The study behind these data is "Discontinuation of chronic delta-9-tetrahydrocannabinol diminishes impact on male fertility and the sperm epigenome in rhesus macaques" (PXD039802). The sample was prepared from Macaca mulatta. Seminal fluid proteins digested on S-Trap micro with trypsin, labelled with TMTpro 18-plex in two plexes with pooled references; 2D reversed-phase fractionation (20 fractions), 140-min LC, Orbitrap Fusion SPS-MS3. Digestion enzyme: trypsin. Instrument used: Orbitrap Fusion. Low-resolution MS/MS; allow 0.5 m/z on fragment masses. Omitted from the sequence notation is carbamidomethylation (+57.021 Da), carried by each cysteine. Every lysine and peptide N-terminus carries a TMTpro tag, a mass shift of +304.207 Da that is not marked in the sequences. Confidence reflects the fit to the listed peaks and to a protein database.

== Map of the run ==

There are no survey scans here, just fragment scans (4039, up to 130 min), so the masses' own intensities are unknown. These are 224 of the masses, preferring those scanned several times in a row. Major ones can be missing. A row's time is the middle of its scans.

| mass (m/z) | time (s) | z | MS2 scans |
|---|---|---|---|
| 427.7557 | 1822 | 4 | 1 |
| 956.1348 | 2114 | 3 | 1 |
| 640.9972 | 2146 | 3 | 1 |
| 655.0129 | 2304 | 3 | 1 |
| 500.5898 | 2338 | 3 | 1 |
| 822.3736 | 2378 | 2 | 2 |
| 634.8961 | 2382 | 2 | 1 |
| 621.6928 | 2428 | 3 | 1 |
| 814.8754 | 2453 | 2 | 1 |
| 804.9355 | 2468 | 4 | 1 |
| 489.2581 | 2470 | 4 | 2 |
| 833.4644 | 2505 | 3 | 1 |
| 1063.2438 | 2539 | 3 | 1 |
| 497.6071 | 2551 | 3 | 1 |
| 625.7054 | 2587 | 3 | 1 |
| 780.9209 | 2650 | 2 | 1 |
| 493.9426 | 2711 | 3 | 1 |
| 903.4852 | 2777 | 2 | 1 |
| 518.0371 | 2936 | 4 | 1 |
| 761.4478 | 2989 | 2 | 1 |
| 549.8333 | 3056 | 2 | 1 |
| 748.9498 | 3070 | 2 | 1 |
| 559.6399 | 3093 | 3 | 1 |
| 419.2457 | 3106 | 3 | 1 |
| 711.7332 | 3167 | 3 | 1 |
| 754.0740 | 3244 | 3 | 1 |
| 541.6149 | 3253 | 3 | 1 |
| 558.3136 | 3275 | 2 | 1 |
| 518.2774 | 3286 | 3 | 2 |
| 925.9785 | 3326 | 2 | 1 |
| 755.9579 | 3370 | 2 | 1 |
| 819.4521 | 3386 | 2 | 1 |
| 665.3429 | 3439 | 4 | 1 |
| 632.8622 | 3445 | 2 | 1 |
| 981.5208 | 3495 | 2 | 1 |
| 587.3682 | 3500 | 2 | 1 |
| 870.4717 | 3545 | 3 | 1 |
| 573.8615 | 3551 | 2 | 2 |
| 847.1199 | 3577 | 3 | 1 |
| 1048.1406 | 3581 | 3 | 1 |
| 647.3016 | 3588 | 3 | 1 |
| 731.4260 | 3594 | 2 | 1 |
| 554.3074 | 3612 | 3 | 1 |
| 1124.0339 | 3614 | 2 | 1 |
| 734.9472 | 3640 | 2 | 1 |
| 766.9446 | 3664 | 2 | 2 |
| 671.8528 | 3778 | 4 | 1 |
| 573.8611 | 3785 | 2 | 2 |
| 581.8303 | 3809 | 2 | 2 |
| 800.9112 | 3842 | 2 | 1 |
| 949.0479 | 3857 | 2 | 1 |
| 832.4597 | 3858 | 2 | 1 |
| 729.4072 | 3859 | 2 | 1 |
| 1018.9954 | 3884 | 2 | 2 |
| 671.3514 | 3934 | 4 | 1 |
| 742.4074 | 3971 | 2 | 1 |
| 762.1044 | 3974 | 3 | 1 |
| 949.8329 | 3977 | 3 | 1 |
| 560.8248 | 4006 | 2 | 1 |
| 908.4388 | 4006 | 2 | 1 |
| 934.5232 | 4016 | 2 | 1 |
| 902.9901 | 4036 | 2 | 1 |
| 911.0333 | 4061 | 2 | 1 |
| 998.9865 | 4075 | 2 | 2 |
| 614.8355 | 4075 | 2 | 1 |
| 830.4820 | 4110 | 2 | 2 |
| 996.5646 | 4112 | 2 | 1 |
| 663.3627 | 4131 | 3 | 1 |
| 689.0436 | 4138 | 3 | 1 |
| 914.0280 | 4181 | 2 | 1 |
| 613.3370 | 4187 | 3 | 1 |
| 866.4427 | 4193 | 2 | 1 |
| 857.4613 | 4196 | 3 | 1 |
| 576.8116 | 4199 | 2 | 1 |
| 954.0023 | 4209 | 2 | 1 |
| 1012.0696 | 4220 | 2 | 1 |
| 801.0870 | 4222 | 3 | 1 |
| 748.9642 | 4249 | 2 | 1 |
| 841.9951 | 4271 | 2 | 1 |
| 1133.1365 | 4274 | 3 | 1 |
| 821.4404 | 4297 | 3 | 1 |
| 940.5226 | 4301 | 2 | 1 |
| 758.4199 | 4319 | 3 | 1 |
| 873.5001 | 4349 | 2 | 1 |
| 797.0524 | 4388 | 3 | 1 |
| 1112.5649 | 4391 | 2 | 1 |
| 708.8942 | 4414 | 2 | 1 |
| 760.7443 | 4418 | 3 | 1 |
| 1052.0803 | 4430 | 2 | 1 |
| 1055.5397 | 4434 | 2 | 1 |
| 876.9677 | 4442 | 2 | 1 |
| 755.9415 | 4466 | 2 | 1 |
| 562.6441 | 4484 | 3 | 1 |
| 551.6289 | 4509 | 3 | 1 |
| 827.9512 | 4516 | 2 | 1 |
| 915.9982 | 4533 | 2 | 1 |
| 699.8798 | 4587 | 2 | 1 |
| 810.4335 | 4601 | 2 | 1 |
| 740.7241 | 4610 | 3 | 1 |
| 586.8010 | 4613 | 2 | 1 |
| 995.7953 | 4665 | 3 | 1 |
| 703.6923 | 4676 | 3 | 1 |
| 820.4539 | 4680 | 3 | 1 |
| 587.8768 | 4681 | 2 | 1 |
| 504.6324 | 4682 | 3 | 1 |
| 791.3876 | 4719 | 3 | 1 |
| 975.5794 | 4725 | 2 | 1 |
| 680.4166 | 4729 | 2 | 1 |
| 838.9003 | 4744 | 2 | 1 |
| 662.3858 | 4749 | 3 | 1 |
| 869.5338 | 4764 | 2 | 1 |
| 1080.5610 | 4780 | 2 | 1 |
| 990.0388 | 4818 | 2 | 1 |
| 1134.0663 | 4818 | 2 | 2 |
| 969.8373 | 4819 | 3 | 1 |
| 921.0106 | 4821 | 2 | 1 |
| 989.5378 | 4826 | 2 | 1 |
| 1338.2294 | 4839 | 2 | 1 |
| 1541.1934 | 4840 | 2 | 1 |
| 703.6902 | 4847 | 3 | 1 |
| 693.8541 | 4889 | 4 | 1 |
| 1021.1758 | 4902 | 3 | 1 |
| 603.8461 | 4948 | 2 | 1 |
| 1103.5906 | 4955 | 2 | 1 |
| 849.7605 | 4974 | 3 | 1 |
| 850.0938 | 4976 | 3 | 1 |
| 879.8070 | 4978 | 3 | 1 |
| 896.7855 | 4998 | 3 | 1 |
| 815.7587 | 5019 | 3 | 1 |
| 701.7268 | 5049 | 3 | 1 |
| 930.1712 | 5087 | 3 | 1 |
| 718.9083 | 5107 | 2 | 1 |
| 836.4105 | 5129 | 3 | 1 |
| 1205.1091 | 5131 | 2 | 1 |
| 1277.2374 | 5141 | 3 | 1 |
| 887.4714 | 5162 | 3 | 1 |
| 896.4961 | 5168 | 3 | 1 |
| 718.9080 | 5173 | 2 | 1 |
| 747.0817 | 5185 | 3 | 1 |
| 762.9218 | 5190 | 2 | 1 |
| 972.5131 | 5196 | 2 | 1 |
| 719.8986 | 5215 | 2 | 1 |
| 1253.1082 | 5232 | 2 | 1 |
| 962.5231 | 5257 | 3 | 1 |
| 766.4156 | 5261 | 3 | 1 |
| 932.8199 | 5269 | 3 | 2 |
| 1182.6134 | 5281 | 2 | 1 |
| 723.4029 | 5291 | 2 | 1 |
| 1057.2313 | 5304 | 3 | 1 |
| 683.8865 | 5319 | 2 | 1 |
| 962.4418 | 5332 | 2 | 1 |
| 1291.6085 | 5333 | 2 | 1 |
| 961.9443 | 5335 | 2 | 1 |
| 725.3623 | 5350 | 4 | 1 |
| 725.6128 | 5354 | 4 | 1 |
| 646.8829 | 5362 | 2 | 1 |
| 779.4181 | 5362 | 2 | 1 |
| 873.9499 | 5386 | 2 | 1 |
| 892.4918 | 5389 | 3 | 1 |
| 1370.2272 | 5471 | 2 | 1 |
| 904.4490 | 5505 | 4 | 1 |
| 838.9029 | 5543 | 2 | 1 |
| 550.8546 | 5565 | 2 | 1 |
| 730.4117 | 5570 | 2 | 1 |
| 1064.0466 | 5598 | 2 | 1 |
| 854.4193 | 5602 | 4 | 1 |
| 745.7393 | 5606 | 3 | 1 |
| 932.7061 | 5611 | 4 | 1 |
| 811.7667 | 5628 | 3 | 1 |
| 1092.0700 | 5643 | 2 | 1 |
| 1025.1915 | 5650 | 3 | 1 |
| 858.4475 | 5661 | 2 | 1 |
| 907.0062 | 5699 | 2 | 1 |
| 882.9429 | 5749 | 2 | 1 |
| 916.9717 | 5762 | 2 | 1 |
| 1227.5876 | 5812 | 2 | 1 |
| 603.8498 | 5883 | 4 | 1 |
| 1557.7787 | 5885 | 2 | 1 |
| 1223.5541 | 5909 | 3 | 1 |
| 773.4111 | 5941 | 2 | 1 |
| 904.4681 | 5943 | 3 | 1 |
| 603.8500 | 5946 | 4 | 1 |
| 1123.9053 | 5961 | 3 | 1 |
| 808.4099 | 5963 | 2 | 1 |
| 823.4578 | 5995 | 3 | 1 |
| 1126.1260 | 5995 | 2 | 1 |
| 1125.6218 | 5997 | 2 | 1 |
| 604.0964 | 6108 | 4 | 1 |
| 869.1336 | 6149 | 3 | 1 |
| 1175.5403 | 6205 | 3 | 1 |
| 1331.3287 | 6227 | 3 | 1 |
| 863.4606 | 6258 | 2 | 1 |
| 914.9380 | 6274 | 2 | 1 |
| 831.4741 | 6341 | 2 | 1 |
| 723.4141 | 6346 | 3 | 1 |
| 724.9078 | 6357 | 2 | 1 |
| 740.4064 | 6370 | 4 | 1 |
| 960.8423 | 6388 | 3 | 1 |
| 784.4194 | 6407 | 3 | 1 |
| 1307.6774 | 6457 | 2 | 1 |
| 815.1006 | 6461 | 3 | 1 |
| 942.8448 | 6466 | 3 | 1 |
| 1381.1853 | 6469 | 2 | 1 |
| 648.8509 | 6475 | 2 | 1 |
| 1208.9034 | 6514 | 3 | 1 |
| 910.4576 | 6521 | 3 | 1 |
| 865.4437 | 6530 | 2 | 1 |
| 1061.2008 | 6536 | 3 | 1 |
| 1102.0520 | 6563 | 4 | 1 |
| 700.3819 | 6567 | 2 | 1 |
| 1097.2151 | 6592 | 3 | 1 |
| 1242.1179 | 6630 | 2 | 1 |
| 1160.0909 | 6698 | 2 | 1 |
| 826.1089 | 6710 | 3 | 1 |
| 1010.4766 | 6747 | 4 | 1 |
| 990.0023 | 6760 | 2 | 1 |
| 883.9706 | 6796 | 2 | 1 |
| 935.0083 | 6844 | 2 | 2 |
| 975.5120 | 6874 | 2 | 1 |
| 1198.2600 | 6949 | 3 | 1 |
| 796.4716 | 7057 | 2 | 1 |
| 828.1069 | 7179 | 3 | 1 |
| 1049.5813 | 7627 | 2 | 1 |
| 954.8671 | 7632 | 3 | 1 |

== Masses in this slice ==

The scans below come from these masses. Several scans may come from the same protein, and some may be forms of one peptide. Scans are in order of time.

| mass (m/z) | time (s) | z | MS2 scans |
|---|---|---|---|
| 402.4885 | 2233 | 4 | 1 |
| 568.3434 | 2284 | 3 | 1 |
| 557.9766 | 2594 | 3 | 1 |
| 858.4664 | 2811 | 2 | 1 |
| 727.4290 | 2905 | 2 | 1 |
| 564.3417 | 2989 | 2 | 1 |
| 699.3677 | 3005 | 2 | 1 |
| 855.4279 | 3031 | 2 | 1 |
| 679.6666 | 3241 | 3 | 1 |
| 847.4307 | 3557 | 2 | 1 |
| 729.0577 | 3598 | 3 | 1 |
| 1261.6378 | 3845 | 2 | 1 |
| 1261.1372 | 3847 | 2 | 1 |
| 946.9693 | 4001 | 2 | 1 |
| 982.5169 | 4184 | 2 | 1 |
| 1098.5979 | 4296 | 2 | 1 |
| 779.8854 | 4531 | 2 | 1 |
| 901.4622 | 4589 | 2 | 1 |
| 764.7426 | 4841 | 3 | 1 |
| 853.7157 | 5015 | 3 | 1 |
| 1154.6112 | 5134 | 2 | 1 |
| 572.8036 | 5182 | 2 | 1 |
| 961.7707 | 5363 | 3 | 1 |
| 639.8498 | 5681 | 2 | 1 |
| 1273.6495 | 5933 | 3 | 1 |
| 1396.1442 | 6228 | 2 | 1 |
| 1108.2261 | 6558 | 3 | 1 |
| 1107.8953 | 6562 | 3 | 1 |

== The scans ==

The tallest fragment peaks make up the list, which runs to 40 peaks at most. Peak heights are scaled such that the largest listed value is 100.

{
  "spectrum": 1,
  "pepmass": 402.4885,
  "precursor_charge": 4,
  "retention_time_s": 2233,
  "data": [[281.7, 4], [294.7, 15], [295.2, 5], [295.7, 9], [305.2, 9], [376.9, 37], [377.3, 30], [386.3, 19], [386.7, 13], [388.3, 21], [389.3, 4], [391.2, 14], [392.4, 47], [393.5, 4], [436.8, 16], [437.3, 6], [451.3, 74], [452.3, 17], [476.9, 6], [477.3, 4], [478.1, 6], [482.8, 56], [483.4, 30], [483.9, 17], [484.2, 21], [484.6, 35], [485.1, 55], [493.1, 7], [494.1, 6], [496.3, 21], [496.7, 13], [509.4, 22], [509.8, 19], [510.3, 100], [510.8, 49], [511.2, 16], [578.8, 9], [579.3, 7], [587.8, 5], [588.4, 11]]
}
Labelled peaks: {"451.3": "y1 +K", "588.4": "y2 +H", "509.4": "y6^2+", "436.8": "b5^2+", "510.3": "b6^2+ +F", "578.8": "b7^2+ +H", "452.3": "y1 13C"}
Interpretation: REPQGFHK
Confidence in the match: 0.95

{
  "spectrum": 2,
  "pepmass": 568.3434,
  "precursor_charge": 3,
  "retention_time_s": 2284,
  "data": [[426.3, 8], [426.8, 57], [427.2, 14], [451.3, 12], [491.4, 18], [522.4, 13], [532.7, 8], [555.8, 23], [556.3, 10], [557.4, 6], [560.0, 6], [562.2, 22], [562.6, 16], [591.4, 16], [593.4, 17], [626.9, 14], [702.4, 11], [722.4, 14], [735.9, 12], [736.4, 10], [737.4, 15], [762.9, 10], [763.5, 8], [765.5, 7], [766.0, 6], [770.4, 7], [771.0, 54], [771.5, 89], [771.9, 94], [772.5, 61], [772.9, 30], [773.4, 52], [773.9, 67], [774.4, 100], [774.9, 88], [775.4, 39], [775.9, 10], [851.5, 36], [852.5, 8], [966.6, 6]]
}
Labelled peaks: {"451.3": "y1 +K", "522.4": "y2 +A", "593.4": "y3 +A", "722.4": "y4 +E", "851.5": "y5 +E", "426.3": "y5^2+", "966.6": "y6 +D", "737.4": "b1 +K", "427.2": "b2^2+ +D", "491.4": "b3^2+ +E", "555.8": "b4^2+ +E", "591.4": "b5^2+ +A", "626.9": "b6^2+ +A", "562.6": "p-18^3+"}
Interpretation: KDEEAAK
Confidence in the match: 0.99

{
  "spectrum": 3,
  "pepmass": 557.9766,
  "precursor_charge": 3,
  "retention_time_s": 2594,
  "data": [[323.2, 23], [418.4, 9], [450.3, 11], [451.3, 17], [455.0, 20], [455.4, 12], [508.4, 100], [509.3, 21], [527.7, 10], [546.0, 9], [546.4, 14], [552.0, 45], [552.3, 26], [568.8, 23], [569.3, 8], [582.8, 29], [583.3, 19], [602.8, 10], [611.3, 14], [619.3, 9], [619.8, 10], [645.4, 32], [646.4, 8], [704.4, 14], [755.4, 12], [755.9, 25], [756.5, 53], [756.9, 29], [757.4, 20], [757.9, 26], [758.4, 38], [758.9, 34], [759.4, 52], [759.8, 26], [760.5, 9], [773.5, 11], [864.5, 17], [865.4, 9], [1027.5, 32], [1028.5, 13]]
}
Labelled peaks: {"451.3": "y1 +K", "508.4": "y2 +G", "645.4": "y3 +H", "323.2": "y3^2+", "418.4": "b1 +I", "546.4": "b2 +Q", "704.4": "b4 +GT", "864.5": "b5 +C", "1027.5": "b6 +Y", "582.8": "b7^2+ +H", "611.3": "b8^2+ +G", "552.0": "p-18^3+", "509.3": "y2 13C", "646.4": "y3 13C", "865.4": "b5 13C", "1028.5": "b6 13C"}
Interpretation: IQGTCYHGK
Confidence in the match: 0.99

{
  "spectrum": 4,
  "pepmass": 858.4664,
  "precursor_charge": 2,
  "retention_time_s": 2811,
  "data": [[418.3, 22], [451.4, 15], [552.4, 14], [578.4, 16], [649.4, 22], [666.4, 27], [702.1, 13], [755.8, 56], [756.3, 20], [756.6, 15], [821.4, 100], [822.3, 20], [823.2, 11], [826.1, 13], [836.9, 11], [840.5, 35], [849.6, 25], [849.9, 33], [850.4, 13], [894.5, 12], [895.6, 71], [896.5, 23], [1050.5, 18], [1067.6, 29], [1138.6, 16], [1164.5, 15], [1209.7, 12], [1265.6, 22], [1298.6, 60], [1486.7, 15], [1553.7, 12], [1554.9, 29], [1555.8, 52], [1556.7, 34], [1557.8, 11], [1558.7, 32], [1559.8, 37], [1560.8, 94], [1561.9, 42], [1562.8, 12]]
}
Labelled peaks: {"451.4": "y1 +K", "552.4": "y2 +T", "666.4": "y3 +N", "895.6": "y5 +TQ", "1067.6": "y7 +GD", "1138.6": "y8 +A", "1298.6": "y9 +C", "418.3": "b1 +I", "578.4": "b2 +C", "649.4": "b3 +A", "821.4": "b5 +GD", "1050.5": "b7 +TQ", "1164.5": "b8 +N", "1265.6": "b9 +T", "894.5": "a6", "849.9": "p-18^2+", "822.3": "b5 13C", "896.5": "y5 13C"}
Interpretation: ICAGDTQNTK
Confidence in the match: 0.99

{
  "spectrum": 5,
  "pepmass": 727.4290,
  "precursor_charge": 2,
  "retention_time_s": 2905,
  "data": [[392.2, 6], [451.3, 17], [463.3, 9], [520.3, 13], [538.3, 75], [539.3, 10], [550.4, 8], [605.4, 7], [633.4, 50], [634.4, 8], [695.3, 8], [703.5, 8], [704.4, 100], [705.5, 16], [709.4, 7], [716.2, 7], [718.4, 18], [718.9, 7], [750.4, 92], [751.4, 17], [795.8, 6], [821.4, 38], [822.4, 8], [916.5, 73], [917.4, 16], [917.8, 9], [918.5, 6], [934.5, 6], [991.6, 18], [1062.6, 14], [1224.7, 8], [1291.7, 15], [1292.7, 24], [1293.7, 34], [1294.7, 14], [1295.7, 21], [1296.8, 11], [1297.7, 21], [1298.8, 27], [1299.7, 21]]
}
Labelled peaks: {"451.3": "y1 +K", "538.3": "y2 +S", "750.4": "y4 +PD", "821.4": "y5 +A", "934.5": "y6 +L", "991.6": "y7 +G", "1062.6": "y8 +A", "392.2": "b1 +S", "463.3": "b2 +A", "520.3": "b3 +G", "633.4": "b4 +L", "704.4": "b5 +A", "916.5": "b7 +PD", "605.4": "a4", "718.4": "p-18^2+", "539.3": "y2 13C", "634.4": "b4 13C", "705.5": "b5 13C", "751.4": "y4 13C", "822.4": "y5 13C", "917.4": "b7 13C"}
Interpretation: SAGLAPDSK
Confidence in the match: 0.99

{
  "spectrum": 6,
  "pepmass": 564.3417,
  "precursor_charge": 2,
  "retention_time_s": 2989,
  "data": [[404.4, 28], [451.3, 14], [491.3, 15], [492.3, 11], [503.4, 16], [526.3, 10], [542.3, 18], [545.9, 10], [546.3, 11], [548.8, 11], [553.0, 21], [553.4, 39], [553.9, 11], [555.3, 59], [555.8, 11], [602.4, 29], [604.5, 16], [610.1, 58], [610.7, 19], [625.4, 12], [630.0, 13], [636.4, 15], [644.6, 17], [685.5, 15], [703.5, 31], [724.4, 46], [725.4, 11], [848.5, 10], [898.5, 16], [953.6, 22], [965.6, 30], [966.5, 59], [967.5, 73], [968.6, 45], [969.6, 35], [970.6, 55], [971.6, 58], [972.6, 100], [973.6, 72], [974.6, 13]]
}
Labelled peaks: {"526.3": "y4", "625.4": "y5 +V", "724.4": "y6 +V", "404.4": "b1 +V", "503.4": "b2 +V", "602.4": "b3 +V", "703.5": "b4 +T", "953.6": "b6 +YS", "685.5": "b4-18", "848.5": "b5-18", "555.3": "p-18^2+", "725.4": "y6 13C"}
Interpretation: VVVTYSR
Confidence in the match: 0.99

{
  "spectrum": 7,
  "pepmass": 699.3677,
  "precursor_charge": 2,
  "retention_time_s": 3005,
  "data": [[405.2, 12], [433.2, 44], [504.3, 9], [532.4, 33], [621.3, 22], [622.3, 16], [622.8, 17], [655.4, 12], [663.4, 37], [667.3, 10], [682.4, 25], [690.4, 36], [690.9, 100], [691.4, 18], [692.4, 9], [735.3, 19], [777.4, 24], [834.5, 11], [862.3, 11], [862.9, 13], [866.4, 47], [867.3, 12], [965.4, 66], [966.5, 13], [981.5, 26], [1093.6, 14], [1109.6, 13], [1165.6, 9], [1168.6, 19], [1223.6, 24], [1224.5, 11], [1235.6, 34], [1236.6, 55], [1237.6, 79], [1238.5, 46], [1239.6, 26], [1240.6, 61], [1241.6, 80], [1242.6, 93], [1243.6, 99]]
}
Labelled peaks: {"621.3": "y5", "735.3": "y6 +N", "866.4": "y7 +M", "965.4": "y8 +V", "433.2": "b1 +Q", "532.4": "b2 +V", "663.4": "b3 +M", "777.4": "b4 +N", "834.5": "b5 +G", "981.5": "b6 +F", "1109.6": "b7 +Q", "1223.6": "b8 +N", "405.2": "a1", "504.3": "a2", "690.4": "p-18^2+", "867.3": "y7 13C", "966.5": "y8 13C", "1224.5": "b8 13C"}
Interpretation: QVMNGFQNR
Confidence in the match: 0.99

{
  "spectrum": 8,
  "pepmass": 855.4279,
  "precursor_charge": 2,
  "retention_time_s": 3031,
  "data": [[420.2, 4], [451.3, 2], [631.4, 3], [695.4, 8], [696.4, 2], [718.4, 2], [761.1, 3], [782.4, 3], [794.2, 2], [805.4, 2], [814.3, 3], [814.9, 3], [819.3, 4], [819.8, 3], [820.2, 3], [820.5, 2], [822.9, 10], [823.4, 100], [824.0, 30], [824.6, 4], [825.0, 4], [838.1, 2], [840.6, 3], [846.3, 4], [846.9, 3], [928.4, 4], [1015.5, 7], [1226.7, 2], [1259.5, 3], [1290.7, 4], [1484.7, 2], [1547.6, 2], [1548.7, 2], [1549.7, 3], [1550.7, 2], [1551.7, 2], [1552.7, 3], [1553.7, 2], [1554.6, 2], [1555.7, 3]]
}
Labelled peaks: {"451.3": "y1 +K", "695.4": "y3 +PM[Oxidation]", "782.4": "y4 +S", "1290.7": "y8", "420.2": "b1 +D", "814.3": "b4 +SCF", "928.4": "b5 +N", "1015.5": "b6 +S", "1259.5": "b8 +PM[Oxidation]", "846.3": "p-18^2+", "696.4": "y3 13C"}
Interpretation: DSCFNSPM[Oxidation]K
Confidence in the match: 0.90

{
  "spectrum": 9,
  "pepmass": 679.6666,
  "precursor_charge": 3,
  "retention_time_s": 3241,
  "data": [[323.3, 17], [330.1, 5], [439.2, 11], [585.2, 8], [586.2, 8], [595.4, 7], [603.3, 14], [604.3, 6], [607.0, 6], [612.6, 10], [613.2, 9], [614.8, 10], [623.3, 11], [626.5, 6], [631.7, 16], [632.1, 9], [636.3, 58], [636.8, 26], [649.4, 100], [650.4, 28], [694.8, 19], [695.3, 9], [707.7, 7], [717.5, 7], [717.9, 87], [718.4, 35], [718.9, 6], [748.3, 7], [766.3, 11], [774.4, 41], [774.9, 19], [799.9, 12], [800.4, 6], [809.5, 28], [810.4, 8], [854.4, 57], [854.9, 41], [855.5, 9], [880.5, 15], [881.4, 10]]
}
Labelled peaks: {"439.2": "y3 +YTR", "649.4": "y5 +PI", "809.5": "y6 +C", "880.5": "y7 +A", "614.8": "b9^2+", "694.8": "b10^2+ +C", "799.9": "b12^2+ +PI", "650.4": "y5 13C", "810.4": "y6 13C", "881.4": "y7 13C"}
Interpretation: SGGQCLYSACPIYTR
Confidence in the match: 0.90

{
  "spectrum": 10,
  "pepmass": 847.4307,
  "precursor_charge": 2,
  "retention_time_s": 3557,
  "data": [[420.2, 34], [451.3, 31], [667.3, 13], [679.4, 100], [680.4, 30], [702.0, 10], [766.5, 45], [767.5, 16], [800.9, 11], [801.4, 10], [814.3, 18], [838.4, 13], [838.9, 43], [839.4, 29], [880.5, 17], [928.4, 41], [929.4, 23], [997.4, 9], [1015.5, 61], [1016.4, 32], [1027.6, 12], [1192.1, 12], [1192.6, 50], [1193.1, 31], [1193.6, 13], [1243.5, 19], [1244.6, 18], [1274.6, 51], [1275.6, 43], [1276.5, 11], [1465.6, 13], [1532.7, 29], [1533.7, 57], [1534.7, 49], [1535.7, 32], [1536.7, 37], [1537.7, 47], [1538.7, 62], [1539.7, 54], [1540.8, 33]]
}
Relative to scan 8, the neutral mass is about 15.99 Da lighter. Recurring here: scan 8's b1, b4, b5, b6 and y1. Moved by the same mass: that scan's b8 to 1243.5, y3 to 679.4, y4 to 766.5, y8 to 1274.6.
Labelled peaks: {"451.3": "y1 +K", "679.4": "y3 +PM", "766.5": "y4 +S", "880.5": "y5 +N", "1027.6": "y6 +F", "1274.6": "y8 +SC", "420.2": "b1 +D", "667.3": "b3 +SC", "814.3": "b4 +F", "928.4": "b5 +N", "1015.5": "b6 +S", "1243.5": "b8 +PM", "997.4": "b6-18", "838.9": "p-18^2+", "680.4": "y3 13C", "767.5": "y4 13C", "929.4": "b5 13C", "1016.4": "b6 13C", "1244.6": "b8 13C", "1275.6": "y8 13C"}
Interpretation: DSCFNSPMK
Confidence in the match: 0.99

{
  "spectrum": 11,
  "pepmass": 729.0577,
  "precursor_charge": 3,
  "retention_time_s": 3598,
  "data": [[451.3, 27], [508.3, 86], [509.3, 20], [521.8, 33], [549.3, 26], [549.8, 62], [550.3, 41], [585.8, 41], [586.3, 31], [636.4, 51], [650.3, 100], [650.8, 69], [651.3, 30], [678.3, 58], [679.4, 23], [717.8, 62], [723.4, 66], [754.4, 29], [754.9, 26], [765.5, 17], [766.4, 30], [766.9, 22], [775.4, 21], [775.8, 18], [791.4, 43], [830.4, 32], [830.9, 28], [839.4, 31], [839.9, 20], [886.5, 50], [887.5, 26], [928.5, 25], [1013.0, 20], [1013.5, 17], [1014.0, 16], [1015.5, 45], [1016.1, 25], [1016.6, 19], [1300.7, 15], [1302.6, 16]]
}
Labelled peaks: {"451.3": "y1 +K", "508.3": "y2 +G", "636.4": "y3 +Q", "723.4": "y4 +S", "886.5": "y5 +Y", "1015.5": "y6 +E", "754.4": "y10^2+", "549.3": "b2 +MI", "678.3": "b3 +E", "791.4": "b4 +L", "928.5": "b5 +H", "521.8": "b6^2+ +N", "585.8": "b7^2+ +Q", "650.8": "b8^2+ +E", "775.4": "b10^2+ +YS", "839.4": "b11^2+ +Q", "766.4": "b10-18^2+", "830.4": "b11-18^2+", "509.3": "y2 13C", "679.4": "b3 13C", "887.5": "y5 13C"}
Interpretation: MIELHNQEYSQGK
Confidence in the match: 0.99

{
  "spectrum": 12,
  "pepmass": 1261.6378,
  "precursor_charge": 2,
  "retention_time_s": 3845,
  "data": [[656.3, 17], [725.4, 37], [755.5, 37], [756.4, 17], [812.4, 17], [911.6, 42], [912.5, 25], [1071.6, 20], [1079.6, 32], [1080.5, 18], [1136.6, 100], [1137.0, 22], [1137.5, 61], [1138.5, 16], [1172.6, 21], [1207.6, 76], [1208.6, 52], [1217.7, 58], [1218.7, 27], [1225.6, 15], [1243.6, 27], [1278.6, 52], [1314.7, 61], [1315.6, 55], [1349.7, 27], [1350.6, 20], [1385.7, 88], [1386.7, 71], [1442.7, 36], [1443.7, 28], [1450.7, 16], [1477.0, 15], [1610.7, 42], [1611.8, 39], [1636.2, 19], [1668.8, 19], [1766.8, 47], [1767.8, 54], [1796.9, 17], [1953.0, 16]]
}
Labelled peaks: {"725.4": "y4", "1079.6": "y7 +PEQ", "1136.6": "y8 +G", "1207.6": "y9 +A", "1278.6": "y10 +A", "1349.7": "y11 +A", "1450.7": "y12 +T", "1610.7": "y13 +C", "1766.8": "y15 +GV", "1953.0": "y17 +SV", "656.3": "b3 +TYS", "755.5": "b4 +V", "812.4": "b5 +G", "911.6": "b6 +V", "1071.6": "b7 +C", "1172.6": "b8 +T", "1243.6": "b9 +A", "1314.7": "b10 +A", "1385.7": "b11 +A", "1442.7": "b12 +G", "1668.8": "b14 +PE", "1796.9": "b15 +Q", "1225.6": "b9-18", "756.4": "b4 13C", "912.5": "b6 13C", "1080.5": "y7 13C", "1208.6": "y9 13C", "1315.6": "b10 13C", "1350.6": "y11 13C", "1386.7": "b11 13C", "1443.7": "b12 13C", "1611.8": "y13 13C", "1767.8": "y15 13C"}
Interpretation: TYSVGVCTAAAGPEQGGCK as its M+1 isotope
Confidence in the match: 0.99

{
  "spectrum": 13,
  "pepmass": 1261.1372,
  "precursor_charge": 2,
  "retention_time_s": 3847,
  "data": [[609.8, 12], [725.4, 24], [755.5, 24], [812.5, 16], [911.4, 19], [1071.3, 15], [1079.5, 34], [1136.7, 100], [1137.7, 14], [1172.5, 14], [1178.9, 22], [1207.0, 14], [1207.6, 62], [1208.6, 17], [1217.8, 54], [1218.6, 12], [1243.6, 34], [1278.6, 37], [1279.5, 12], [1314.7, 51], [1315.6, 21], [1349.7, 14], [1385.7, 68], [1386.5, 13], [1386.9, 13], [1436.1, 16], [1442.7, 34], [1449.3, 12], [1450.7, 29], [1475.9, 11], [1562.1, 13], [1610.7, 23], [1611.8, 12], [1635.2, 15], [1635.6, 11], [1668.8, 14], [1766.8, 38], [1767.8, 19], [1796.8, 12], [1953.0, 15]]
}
Labelled peaks: {"725.4": "y4", "1079.5": "y7 +PEQ", "1136.7": "y8 +G", "1207.6": "y9 +A", "1278.6": "y10 +A", "1349.7": "y11 +A", "1450.7": "y12 +T", "1610.7": "y13 +C", "1766.8": "y15 +GV", "1953.0": "y17 +SV", "755.5": "b4", "812.5": "b5 +G", "911.4": "b6 +V", "1172.5": "b8 +CT", "1243.6": "b9 +A", "1314.7": "b10 +A", "1385.7": "b11 +A", "1442.7": "b12 +G", "1668.8": "b14 +PE", "1796.8": "b15 +Q", "1137.7": "y8 13C", "1208.6": "y9 13C", "1279.5": "y10 13C", "1315.6": "b10 13C", "1611.8": "y13 13C", "1767.8": "y15 13C"}
Interpretation: TYSVGVCTAAAGPEQGGCK
Confidence in the match: 0.99

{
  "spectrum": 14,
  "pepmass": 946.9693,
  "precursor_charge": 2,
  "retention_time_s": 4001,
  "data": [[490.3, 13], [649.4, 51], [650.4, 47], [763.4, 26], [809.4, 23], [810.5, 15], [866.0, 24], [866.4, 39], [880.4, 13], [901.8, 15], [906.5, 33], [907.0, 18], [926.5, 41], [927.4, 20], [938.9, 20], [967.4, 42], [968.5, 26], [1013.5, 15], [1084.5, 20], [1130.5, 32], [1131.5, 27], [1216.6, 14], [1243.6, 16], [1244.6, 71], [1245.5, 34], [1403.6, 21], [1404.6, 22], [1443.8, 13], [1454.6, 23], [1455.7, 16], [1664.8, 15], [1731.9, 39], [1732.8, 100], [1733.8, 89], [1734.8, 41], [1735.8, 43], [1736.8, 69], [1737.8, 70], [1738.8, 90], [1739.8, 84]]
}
Compared with scan 9, this peptide measures about 144.05 Da lighter. Recurring here: scan 9's y5, y6 and y7.
Labelled peaks: {"649.4": "y5", "809.4": "y6 +C", "880.4": "y7 +A", "967.4": "y8 +S", "1130.5": "y9 +Y", "1243.6": "y10 +L", "1403.6": "y11 +C", "490.3": "b2 +GQ", "763.4": "b4 +CL", "926.5": "b5 +Y", "1013.5": "b6 +S", "1084.5": "b7 +A", "1244.6": "b8 +C", "1454.6": "b10 +PI", "1216.6": "a8", "810.5": "y6 13C", "927.4": "b5 13C", "968.5": "y8 13C", "1131.5": "y9 13C", "1245.5": "b8 13C", "1404.6": "y11 13C", "1455.7": "b10 13C"}
Interpretation: GQCLYSACPIYTR
Confidence in the match: 0.99

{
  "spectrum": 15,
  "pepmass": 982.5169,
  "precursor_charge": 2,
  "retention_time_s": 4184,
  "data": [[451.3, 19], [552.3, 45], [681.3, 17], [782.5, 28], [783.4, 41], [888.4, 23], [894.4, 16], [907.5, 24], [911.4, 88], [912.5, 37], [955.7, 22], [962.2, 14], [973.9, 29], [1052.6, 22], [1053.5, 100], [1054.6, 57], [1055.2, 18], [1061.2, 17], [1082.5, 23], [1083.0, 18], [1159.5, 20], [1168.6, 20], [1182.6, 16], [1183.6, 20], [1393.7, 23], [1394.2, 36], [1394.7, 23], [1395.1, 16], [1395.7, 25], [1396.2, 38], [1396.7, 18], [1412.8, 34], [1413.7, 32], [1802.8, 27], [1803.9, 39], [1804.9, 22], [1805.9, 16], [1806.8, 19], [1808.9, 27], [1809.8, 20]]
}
Labelled peaks: {"451.3": "y1 +K", "681.3": "y3 +ET", "782.5": "y4 +T", "1053.5": "y7 +GTI", "1168.6": "y8 +D", "1412.8": "y10 +PF", "911.4": "b5", "1182.6": "b8 +GTI", "894.4": "b5-17", "552.3": "b2 or y2", "1395.7": "y10-17 or b10-17", "912.5": "b5 13C", "1054.6": "y7 13C", "1413.7": "y10 13C"}
Interpretation: SCPFDGTITETK
Confidence in the match: 0.99

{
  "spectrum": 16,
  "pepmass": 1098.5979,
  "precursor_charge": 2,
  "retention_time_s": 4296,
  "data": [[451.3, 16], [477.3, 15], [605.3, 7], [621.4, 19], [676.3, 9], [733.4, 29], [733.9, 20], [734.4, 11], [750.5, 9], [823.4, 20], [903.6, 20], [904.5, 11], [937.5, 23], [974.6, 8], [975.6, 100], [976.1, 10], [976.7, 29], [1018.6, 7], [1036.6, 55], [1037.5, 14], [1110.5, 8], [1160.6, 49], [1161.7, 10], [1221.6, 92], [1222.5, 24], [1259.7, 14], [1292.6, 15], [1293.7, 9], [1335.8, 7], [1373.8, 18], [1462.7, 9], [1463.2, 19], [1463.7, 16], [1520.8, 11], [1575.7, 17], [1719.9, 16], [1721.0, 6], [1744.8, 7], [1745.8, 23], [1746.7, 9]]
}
Labelled peaks: {"451.3": "y1 +K", "621.4": "y3 +GL", "750.5": "y4 +E", "975.6": "y6 +PQ", "1160.6": "y8 +GQ", "1259.7": "y9 +V", "1373.8": "y10 +N", "1520.8": "y11 +F", "1719.9": "y13 +QA", "477.3": "b2 +GD", "605.3": "b3 +Q", "676.3": "b4 +A", "823.4": "b5 +F", "937.5": "b6 +N", "1036.6": "b7 +V", "1221.6": "b9 +GQ", "1575.7": "b12 +PQE", "1745.8": "b14 +GL", "733.4": "y4-17", "1018.6": "b7-18", "1037.5": "b7 13C", "1161.7": "y8 13C", "1222.5": "b9 13C", "1721.0": "y13 13C", "1746.7": "b14 13C"}
Interpretation: GDQAFNVGQPQEGLK
Confidence in the match: 0.99

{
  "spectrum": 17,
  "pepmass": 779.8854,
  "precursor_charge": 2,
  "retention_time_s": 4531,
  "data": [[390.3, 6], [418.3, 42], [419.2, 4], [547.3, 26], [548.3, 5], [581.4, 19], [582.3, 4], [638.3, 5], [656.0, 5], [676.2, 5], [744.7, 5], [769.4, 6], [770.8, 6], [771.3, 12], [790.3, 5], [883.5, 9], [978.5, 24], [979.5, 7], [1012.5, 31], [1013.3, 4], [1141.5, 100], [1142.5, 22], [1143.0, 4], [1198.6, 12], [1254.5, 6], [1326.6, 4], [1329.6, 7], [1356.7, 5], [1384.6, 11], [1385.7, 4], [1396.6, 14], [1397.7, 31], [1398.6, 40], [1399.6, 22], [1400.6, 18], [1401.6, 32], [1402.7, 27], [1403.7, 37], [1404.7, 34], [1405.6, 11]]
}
Labelled peaks: {"547.3": "y4", "676.2": "y5 +E", "790.3": "y6 +N", "978.5": "y8 +GM", "581.4": "b2 +LY", "638.3": "b3 +G", "769.4": "b4 +M", "883.5": "b5 +N", "1012.5": "b6 +E", "1198.6": "b8 +EG", "1384.6": "b9 +W", "390.3": "a1", "1356.7": "a9", "418.3": "b1 or y3", "1141.5": "y9 or b7", "770.8": "p-18^2+", "548.3": "y4 13C", "582.3": "b2 13C", "979.5": "y8 13C", "1013.3": "b6 13C", "1385.7": "b9 13C"}
Interpretation: LYGMNEEGWR
Confidence in the match: 0.99

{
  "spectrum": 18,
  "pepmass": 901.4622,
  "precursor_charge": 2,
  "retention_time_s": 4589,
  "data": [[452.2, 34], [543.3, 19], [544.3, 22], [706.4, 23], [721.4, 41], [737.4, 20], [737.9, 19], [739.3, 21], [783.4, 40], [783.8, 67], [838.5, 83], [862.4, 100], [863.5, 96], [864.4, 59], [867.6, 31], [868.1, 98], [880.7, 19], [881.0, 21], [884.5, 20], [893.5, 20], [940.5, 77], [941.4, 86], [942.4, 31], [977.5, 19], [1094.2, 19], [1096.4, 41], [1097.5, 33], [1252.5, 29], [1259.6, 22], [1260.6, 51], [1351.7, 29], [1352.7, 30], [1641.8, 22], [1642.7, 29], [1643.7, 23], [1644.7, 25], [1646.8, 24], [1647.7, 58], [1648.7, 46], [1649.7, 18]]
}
Labelled peaks: {"543.3": "y5", "706.4": "y6 +Y", "862.4": "y8 +GV", "977.5": "y9 +D", "452.2": "b1 +F", "940.5": "b5", "1096.4": "b7 +GV", "1259.6": "b8 +Y", "1097.5": "b7 13C"}
Interpretation: FVCNDGVYPAISR
Confidence in the match: 0.90

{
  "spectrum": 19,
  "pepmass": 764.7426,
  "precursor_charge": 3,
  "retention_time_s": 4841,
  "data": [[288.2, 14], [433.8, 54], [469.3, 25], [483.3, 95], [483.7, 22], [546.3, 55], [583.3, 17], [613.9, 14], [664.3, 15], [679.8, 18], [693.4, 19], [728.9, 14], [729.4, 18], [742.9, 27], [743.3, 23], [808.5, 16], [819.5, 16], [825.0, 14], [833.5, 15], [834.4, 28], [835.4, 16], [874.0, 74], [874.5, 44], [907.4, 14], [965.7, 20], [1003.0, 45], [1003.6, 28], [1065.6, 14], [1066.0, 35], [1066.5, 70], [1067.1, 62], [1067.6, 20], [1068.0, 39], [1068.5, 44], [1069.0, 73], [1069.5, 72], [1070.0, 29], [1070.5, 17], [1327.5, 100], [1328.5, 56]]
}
Labelled peaks: {"288.2": "y2 +LR", "546.3": "y4 +EE", "808.5": "y6 +FD", "907.4": "y7 +V", "1327.5": "y10 +PCY", "664.3": "y10^2+", "433.8": "b2^2+ +KE", "965.7": "b3 +V", "483.3": "b3^2+", "693.4": "b6^2+ +PCY", "742.9": "b7^2+ +V", "874.0": "b9^2+ +FD", "1003.0": "b11^2+ +EE", "1328.5": "y10 13C"}
Interpretation: KEVPCYVFDEELR
Confidence in the match: 0.99

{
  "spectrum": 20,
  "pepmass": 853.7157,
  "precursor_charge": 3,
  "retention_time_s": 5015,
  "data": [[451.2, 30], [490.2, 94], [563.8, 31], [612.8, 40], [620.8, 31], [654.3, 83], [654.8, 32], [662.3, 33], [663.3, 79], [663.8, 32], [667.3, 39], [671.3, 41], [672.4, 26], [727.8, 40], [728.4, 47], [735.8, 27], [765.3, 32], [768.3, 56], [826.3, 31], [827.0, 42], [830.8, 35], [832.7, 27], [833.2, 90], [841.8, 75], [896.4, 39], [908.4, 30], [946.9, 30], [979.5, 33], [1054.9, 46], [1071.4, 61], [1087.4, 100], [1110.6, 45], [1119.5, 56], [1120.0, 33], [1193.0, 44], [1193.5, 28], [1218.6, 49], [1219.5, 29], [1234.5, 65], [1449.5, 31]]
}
Labelled peaks: {"451.2": "y3 +EFR", "667.3": "y5 +SE", "768.3": "y6 +T", "1071.4": "y9 +GDM", "1218.6": "y10 +F", "826.3": "y14^2+", "908.4": "b5", "979.5": "b6 +A", "490.2": "b6^2+", "563.8": "b7^2+ +M[Oxidation]", "620.8": "b8^2+ +N", "671.3": "b9^2+ +T", "830.8": "b12^2+ +FGD", "896.4": "b13^2+ +M", "946.9": "b14^2+ +T", "1054.9": "b16^2+ +SE", "1119.5": "b17^2+ +E", "1193.0": "b18^2+ +F", "735.8": "b10-18^2+", "1219.5": "y10 13C"}
Interpretation: HSFTMAM[Oxidation]NTFGDMTSEEFR
Confidence in the match: 0.75
Next best: HSFTMAMNTFGDM[Oxidation]TSEEFR (0.20)

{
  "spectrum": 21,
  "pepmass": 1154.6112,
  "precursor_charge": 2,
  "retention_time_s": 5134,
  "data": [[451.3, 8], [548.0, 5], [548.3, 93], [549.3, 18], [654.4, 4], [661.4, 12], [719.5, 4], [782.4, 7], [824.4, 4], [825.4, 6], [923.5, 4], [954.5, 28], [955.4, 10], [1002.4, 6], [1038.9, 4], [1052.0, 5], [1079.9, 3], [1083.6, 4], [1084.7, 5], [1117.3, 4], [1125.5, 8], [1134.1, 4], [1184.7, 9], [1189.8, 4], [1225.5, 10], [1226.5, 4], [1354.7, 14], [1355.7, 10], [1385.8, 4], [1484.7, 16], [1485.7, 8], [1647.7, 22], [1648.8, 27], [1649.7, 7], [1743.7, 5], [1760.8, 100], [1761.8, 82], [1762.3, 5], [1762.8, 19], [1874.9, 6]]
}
Labelled peaks: {"451.3": "y1 +K", "548.3": "y2 +P", "661.4": "y3 +I", "824.4": "y4 +Y", "923.5": "y5 +V", "1083.6": "y6 +C", "1184.7": "y7 +T", "1354.7": "y9 +GL", "1874.9": "y14", "654.4": "b3 +EGY", "782.4": "b4 +Q", "954.5": "b6 +GD", "1225.5": "b9 +GLT", "1385.8": "b10 +C", "1484.7": "b11 +V", "1647.7": "b12 +Y", "1760.8": "b13 +I", "1743.7": "b13-17", "549.3": "y2 13C", "955.4": "b6 13C", "1226.5": "b9 13C", "1355.7": "y9 13C", "1485.7": "b11 13C", "1648.8": "b12 13C", "1761.8": "b13 13C"}
Interpretation: EGYQGDGLTCVYIPK
Confidence in the match: 0.99

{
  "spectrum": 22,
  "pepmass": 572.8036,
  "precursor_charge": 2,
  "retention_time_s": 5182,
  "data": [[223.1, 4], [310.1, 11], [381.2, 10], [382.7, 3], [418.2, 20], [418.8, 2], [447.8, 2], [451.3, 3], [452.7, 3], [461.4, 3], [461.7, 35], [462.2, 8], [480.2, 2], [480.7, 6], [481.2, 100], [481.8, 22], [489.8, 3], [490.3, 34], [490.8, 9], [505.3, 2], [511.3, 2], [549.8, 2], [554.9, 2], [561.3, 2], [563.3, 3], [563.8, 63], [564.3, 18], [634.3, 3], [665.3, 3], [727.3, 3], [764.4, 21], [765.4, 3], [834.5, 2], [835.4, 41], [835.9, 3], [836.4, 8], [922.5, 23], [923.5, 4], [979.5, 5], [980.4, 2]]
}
Labelled peaks: {"223.1": "y2 +GF", "310.1": "y3 +S", "480.2": "y5 +AV", "727.3": "y7 +SC", "418.2": "b1 +L", "505.3": "b2 +S", "665.3": "b3 +C", "835.4": "b5 +AV", "922.5": "b6 +S", "979.5": "b7 +G", "462.2": "y5-18", "563.8": "p-18^2+", "923.5": "b6 13C", "980.4": "b7 13C"}
Interpretation: LSCAVSGF
Confidence in the match: 0.80

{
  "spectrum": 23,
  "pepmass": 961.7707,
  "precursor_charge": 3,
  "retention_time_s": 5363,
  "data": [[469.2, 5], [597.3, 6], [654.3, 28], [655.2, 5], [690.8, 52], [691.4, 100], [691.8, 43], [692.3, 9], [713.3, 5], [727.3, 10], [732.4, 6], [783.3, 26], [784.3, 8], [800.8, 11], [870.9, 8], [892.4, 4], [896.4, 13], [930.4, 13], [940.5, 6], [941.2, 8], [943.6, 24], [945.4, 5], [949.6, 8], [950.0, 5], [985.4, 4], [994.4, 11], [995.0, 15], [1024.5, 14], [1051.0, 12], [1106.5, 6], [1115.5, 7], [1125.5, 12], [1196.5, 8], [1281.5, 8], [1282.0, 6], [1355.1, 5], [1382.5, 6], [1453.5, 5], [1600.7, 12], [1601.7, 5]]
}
Labelled peaks: {"469.2": "y3 +M[Oxidation]FR", "597.3": "y4 +Q", "654.3": "y5 +G", "783.3": "y6 +E", "896.4": "y7 +L", "1024.5": "y9 +GA", "1125.5": "y10 +T", "732.4": "b4", "892.4": "b5 +C", "1382.5": "b9", "1453.5": "b10 +A", "727.3": "b10^2+", "1600.7": "b11 +F", "800.8": "b11^2+", "930.4": "b14^2+ +SAT", "994.4": "b16^2+ +GA", "1051.0": "b17^2+ +L", "1115.5": "b18^2+ +E", "1281.5": "b21^2+ +GQM[Oxidation]", "1355.1": "b22^2+ +F", "870.9": "b13-18^2+", "950.0": "b15-18^2+", "985.4": "b16-18^2+", "1106.5": "b18-18^2+", "1196.5": "b8 or y11", "655.2": "y5 13C", "784.3": "y6 13C", "1601.7": "b11 13C"}
Interpretation: NQGQCGSCWAFSATGALEGQM[Oxidation]FR
Confidence in the match: 0.99

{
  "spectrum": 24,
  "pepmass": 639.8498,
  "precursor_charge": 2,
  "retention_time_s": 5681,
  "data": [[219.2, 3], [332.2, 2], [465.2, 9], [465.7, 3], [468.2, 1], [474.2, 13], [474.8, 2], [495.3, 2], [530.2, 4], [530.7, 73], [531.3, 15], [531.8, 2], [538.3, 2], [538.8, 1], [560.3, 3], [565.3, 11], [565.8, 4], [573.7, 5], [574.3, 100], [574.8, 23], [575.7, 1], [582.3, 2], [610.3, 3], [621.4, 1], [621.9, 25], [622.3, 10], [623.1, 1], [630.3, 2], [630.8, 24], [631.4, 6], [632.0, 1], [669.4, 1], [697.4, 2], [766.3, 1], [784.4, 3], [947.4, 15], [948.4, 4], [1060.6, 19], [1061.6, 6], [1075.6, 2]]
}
Labelled peaks: {"219.2": "y2 +SL", "332.2": "y3 +L", "468.2": "b1 +Y", "610.3": "b3 +AA", "697.4": "b4 +S", "784.4": "b5 +S", "947.4": "b6 +Y", "1060.6": "b7 +L", "630.8": "p-18^2+", "948.4": "b6 13C", "1061.6": "b7 13C"}
Interpretation: YAASSYLSL
Confidence in the match: 0.99

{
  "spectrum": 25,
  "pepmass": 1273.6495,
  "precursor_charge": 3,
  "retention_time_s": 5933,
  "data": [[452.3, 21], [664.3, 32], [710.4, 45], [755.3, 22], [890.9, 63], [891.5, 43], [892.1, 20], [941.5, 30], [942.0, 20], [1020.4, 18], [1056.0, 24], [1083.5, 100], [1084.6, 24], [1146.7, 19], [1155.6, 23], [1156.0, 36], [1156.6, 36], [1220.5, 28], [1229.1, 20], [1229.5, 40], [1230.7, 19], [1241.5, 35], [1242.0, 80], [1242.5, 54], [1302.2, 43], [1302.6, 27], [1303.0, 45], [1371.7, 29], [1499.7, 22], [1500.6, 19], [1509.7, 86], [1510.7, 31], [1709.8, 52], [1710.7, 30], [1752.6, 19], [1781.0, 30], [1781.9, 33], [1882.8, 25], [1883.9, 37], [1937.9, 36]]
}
Labelled peaks: {"710.4": "y4", "1083.5": "y7 +PYI", "1371.7": "y11", "1499.7": "y12 +Q", "1781.0": "y15 +PLA", "890.9": "y15^2+", "941.5": "y16^2+ +T", "1056.0": "y18^2+ +DL", "1156.0": "y20^2+ +SI", "1509.7": "b11", "755.3": "b11^2+", "1709.8": "b13 +SI", "1937.9": "b15 +DL", "1020.4": "b16^2+ +T", "1146.7": "y20-18^2+", "1084.6": "y7 13C", "1500.6": "y12 13C", "1510.7": "b11 13C", "1710.7": "b13 13C", "1781.9": "y15 13C"}
Interpretation: TCSLSGEQQDVSIDLTPLAQSGGSPYISDGK
Confidence in the match: 0.90

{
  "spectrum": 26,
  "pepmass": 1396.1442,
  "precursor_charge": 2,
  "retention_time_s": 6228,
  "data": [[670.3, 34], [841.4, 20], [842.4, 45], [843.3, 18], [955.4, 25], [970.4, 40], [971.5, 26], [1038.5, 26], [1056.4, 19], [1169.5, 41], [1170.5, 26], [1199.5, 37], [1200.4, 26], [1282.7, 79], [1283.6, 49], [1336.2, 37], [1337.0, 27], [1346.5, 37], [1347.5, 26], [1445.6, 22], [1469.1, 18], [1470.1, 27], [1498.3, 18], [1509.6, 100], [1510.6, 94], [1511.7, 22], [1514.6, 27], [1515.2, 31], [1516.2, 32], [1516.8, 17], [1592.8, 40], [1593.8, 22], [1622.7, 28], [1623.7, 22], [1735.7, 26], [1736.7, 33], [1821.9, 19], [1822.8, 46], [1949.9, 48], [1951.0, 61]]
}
Labelled peaks: {"841.4": "y7", "970.4": "y8 +E", "1199.5": "y11 +GGD", "1346.5": "y12 +F", "1509.6": "y13 +Y", "1622.7": "y14 +I", "1735.7": "y15 +L", "1949.9": "y17 +LT", "670.3": "b3 +YSD", "842.4": "b5 +GD", "955.4": "b6 +L", "1056.4": "b7 +T", "1169.5": "b8 +L", "1282.7": "b9 +I", "1445.6": "b10 +Y", "1592.8": "b11 +F", "1821.9": "b14 +GGD", "1038.5": "b7-18", "843.3": "b5 13C", "971.5": "y8 13C", "1170.5": "b8 13C", "1200.4": "y11 13C", "1283.6": "b9 13C", "1347.5": "y12 13C", "1510.6": "y13 13C", "1593.8": "b11 13C", "1623.7": "y14 13C", "1736.7": "y15 13C"}
Interpretation: YSDGDLTLIYFGGDECSSGFQR
Confidence in the match: 0.90

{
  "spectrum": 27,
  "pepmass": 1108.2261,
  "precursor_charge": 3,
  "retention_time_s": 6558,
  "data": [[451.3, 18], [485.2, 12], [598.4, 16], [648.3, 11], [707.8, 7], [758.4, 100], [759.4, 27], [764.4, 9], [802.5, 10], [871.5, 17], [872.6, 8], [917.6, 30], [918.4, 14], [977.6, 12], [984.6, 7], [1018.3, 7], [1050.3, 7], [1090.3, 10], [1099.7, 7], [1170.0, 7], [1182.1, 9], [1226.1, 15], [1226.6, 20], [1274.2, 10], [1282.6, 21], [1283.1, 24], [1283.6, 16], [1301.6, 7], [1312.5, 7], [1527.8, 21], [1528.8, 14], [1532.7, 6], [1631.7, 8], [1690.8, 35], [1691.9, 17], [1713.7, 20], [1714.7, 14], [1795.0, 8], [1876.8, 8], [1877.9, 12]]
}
Labelled peaks: {"451.3": "y1 +K", "598.4": "y2 +F", "758.4": "y3 +C", "871.5": "y4 +I", "984.6": "y5 +L", "1099.7": "y6 +D", "1631.7": "y10", "1795.0": "y11 +Y", "802.5": "b5", "1301.6": "b10", "707.8": "b11^2+ +L", "1527.8": "b12 +L", "764.4": "b12^2+", "1690.8": "b13 +Y", "1170.0": "b18^2+", "1226.1": "b19^2+ +L", "1283.1": "b20^2+ +I", "759.4": "y3 13C", "872.6": "y4 13C", "1528.8": "b12 13C", "1691.9": "b13 13C"}
Interpretation: IAGQQDPGTELLYCENEDLICFK as its M+1 isotope
Confidence in the match: 0.90

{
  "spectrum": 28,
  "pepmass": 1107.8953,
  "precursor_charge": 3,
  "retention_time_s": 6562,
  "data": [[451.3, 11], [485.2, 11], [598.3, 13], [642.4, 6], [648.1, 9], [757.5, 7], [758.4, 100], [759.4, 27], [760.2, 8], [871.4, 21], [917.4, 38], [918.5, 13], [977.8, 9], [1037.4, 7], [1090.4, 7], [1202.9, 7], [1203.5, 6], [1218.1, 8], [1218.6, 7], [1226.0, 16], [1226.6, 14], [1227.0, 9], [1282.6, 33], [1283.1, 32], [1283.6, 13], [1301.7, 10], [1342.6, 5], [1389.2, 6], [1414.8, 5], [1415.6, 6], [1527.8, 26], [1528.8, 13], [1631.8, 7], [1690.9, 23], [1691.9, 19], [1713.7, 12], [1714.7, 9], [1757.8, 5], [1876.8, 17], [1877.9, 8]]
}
Labelled peaks: {"451.3": "y1 +K", "598.3": "y2 +F", "758.4": "y3 +C", "871.4": "y4 +I", "1342.6": "y8", "1631.8": "y10 +CE", "1202.9": "y17^2+", "917.4": "b6", "1301.7": "b10", "1414.8": "b11 +L", "1527.8": "b12 +L", "1690.9": "b13 +Y", "1226.0": "b19^2+", "1282.6": "b20^2+ +I", "759.4": "y3 13C", "918.5": "b6 13C", "1415.6": "b11 13C", "1528.8": "b12 13C", "1691.9": "b13 13C"}
Interpretation: IAGQQDPGTELLYCENEDLICFK
Confidence in the match: 0.90

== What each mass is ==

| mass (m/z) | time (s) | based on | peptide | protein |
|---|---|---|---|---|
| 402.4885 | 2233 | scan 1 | REPQGFHK | IGF2R |
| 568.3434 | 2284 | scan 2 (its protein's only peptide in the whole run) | KDEEAAK | SLC2A5 (rests on one peptide) |
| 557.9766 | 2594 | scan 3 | IQGTCYHGK | DEFB1 |
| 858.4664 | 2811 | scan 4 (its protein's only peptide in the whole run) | ICAGDTQNTK | PRSS48 (rests on one peptide) |
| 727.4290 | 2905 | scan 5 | SAGLAPDSK | HINT3 |
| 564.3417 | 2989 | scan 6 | VVVTYSR | IGF2R |
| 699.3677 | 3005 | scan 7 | QVMNGFQNR | CTSL |
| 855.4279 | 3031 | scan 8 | DSCFNSPM[Oxidation]K | IL1RAP |
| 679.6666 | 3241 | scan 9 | SGGQCLYSACPIYTR | DEFB1 |
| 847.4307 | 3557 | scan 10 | DSCFNSPMK | IL1RAP |
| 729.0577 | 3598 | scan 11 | MIELHNQEYSQGK | CTSL |
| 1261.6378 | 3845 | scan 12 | TYSVGVCTAAAGPEQGGCK as its M+1 isotope | IGF2R |
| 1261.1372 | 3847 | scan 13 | TYSVGVCTAAAGPEQGGCK | IGF2R |
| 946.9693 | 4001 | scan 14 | GQCLYSACPIYTR | DEFB1 |
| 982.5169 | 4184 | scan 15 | SCPFDGTITETK | CCT8 |
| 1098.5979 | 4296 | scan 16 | GDQAFNVGQPQEGLK | IGF2R |
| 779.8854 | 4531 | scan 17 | LYGMNEEGWR | CTSL |
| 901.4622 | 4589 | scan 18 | FVCNDGVYPAISR | IGF2R |
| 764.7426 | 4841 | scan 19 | KEVPCYVFDEELR | IGF2R |
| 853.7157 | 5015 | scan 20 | HSFTMAM[Oxidation]NTFGDMTSEEFR (site uncertain) | CTSL |
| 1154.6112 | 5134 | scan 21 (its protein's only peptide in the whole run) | EGYQGDGLTCVYIPK | NPNT (rests on one peptide) |
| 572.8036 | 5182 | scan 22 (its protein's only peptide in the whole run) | LSCAVSGF (uncertain) | IGHV3-108, if the peptide is right (rests on one peptide) |
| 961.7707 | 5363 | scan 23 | NQGQCGSCWAFSATGALEGQM[Oxidation]FR | CTSL |
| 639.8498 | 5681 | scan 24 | YAASSYLSL | Ig-like domain-containing protein (F7GMK4) |
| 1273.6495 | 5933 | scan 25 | TCSLSGEQQDVSIDLTPLAQSGGSPYISDGK | IGF2R |
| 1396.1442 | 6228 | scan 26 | YSDGDLTLIYFGGDECSSGFQR | IGF2R |
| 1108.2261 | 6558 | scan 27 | IAGQQDPGTELLYCENEDLICFK as its M+1 isotope | HINT3 |
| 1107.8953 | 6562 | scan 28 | IAGQQDPGTELLYCENEDLICFK | HINT3 |

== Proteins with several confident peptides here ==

- Scans 1, 6, 12, 13, 16, 18, 19, 25 and 26: 8 peptides of Cation-independent mannose-6-phosphate receptor (IGF2R, F6RDI1). These scans cover residues 170-182, 239-253, 327-357, 405-426, 1040-1052, 1286-1293, 1833-1851 and 2072-2078 of its 2491 residues.
- Scans 3, 9 and 14: 3 peptides of Beta-defensin 1 (DEFB1, O18794). These scans cover residues 40-63 of its 68 residues.
- Scans 5, 27 and 28: 2 peptides of Adenosine 5'-monophosphoramidase HINT3 (HINT3, A0A1D5QWF7). These scans cover residues 9-17 and 53-75 of its 188 residues.
- Scans 7, 11, 17, 20 and 23: 5 peptides of Cathepsin L (CTSL, F6VSF4). These scans cover residues 39-48, 58-98 and 131-153 of its 333 residues.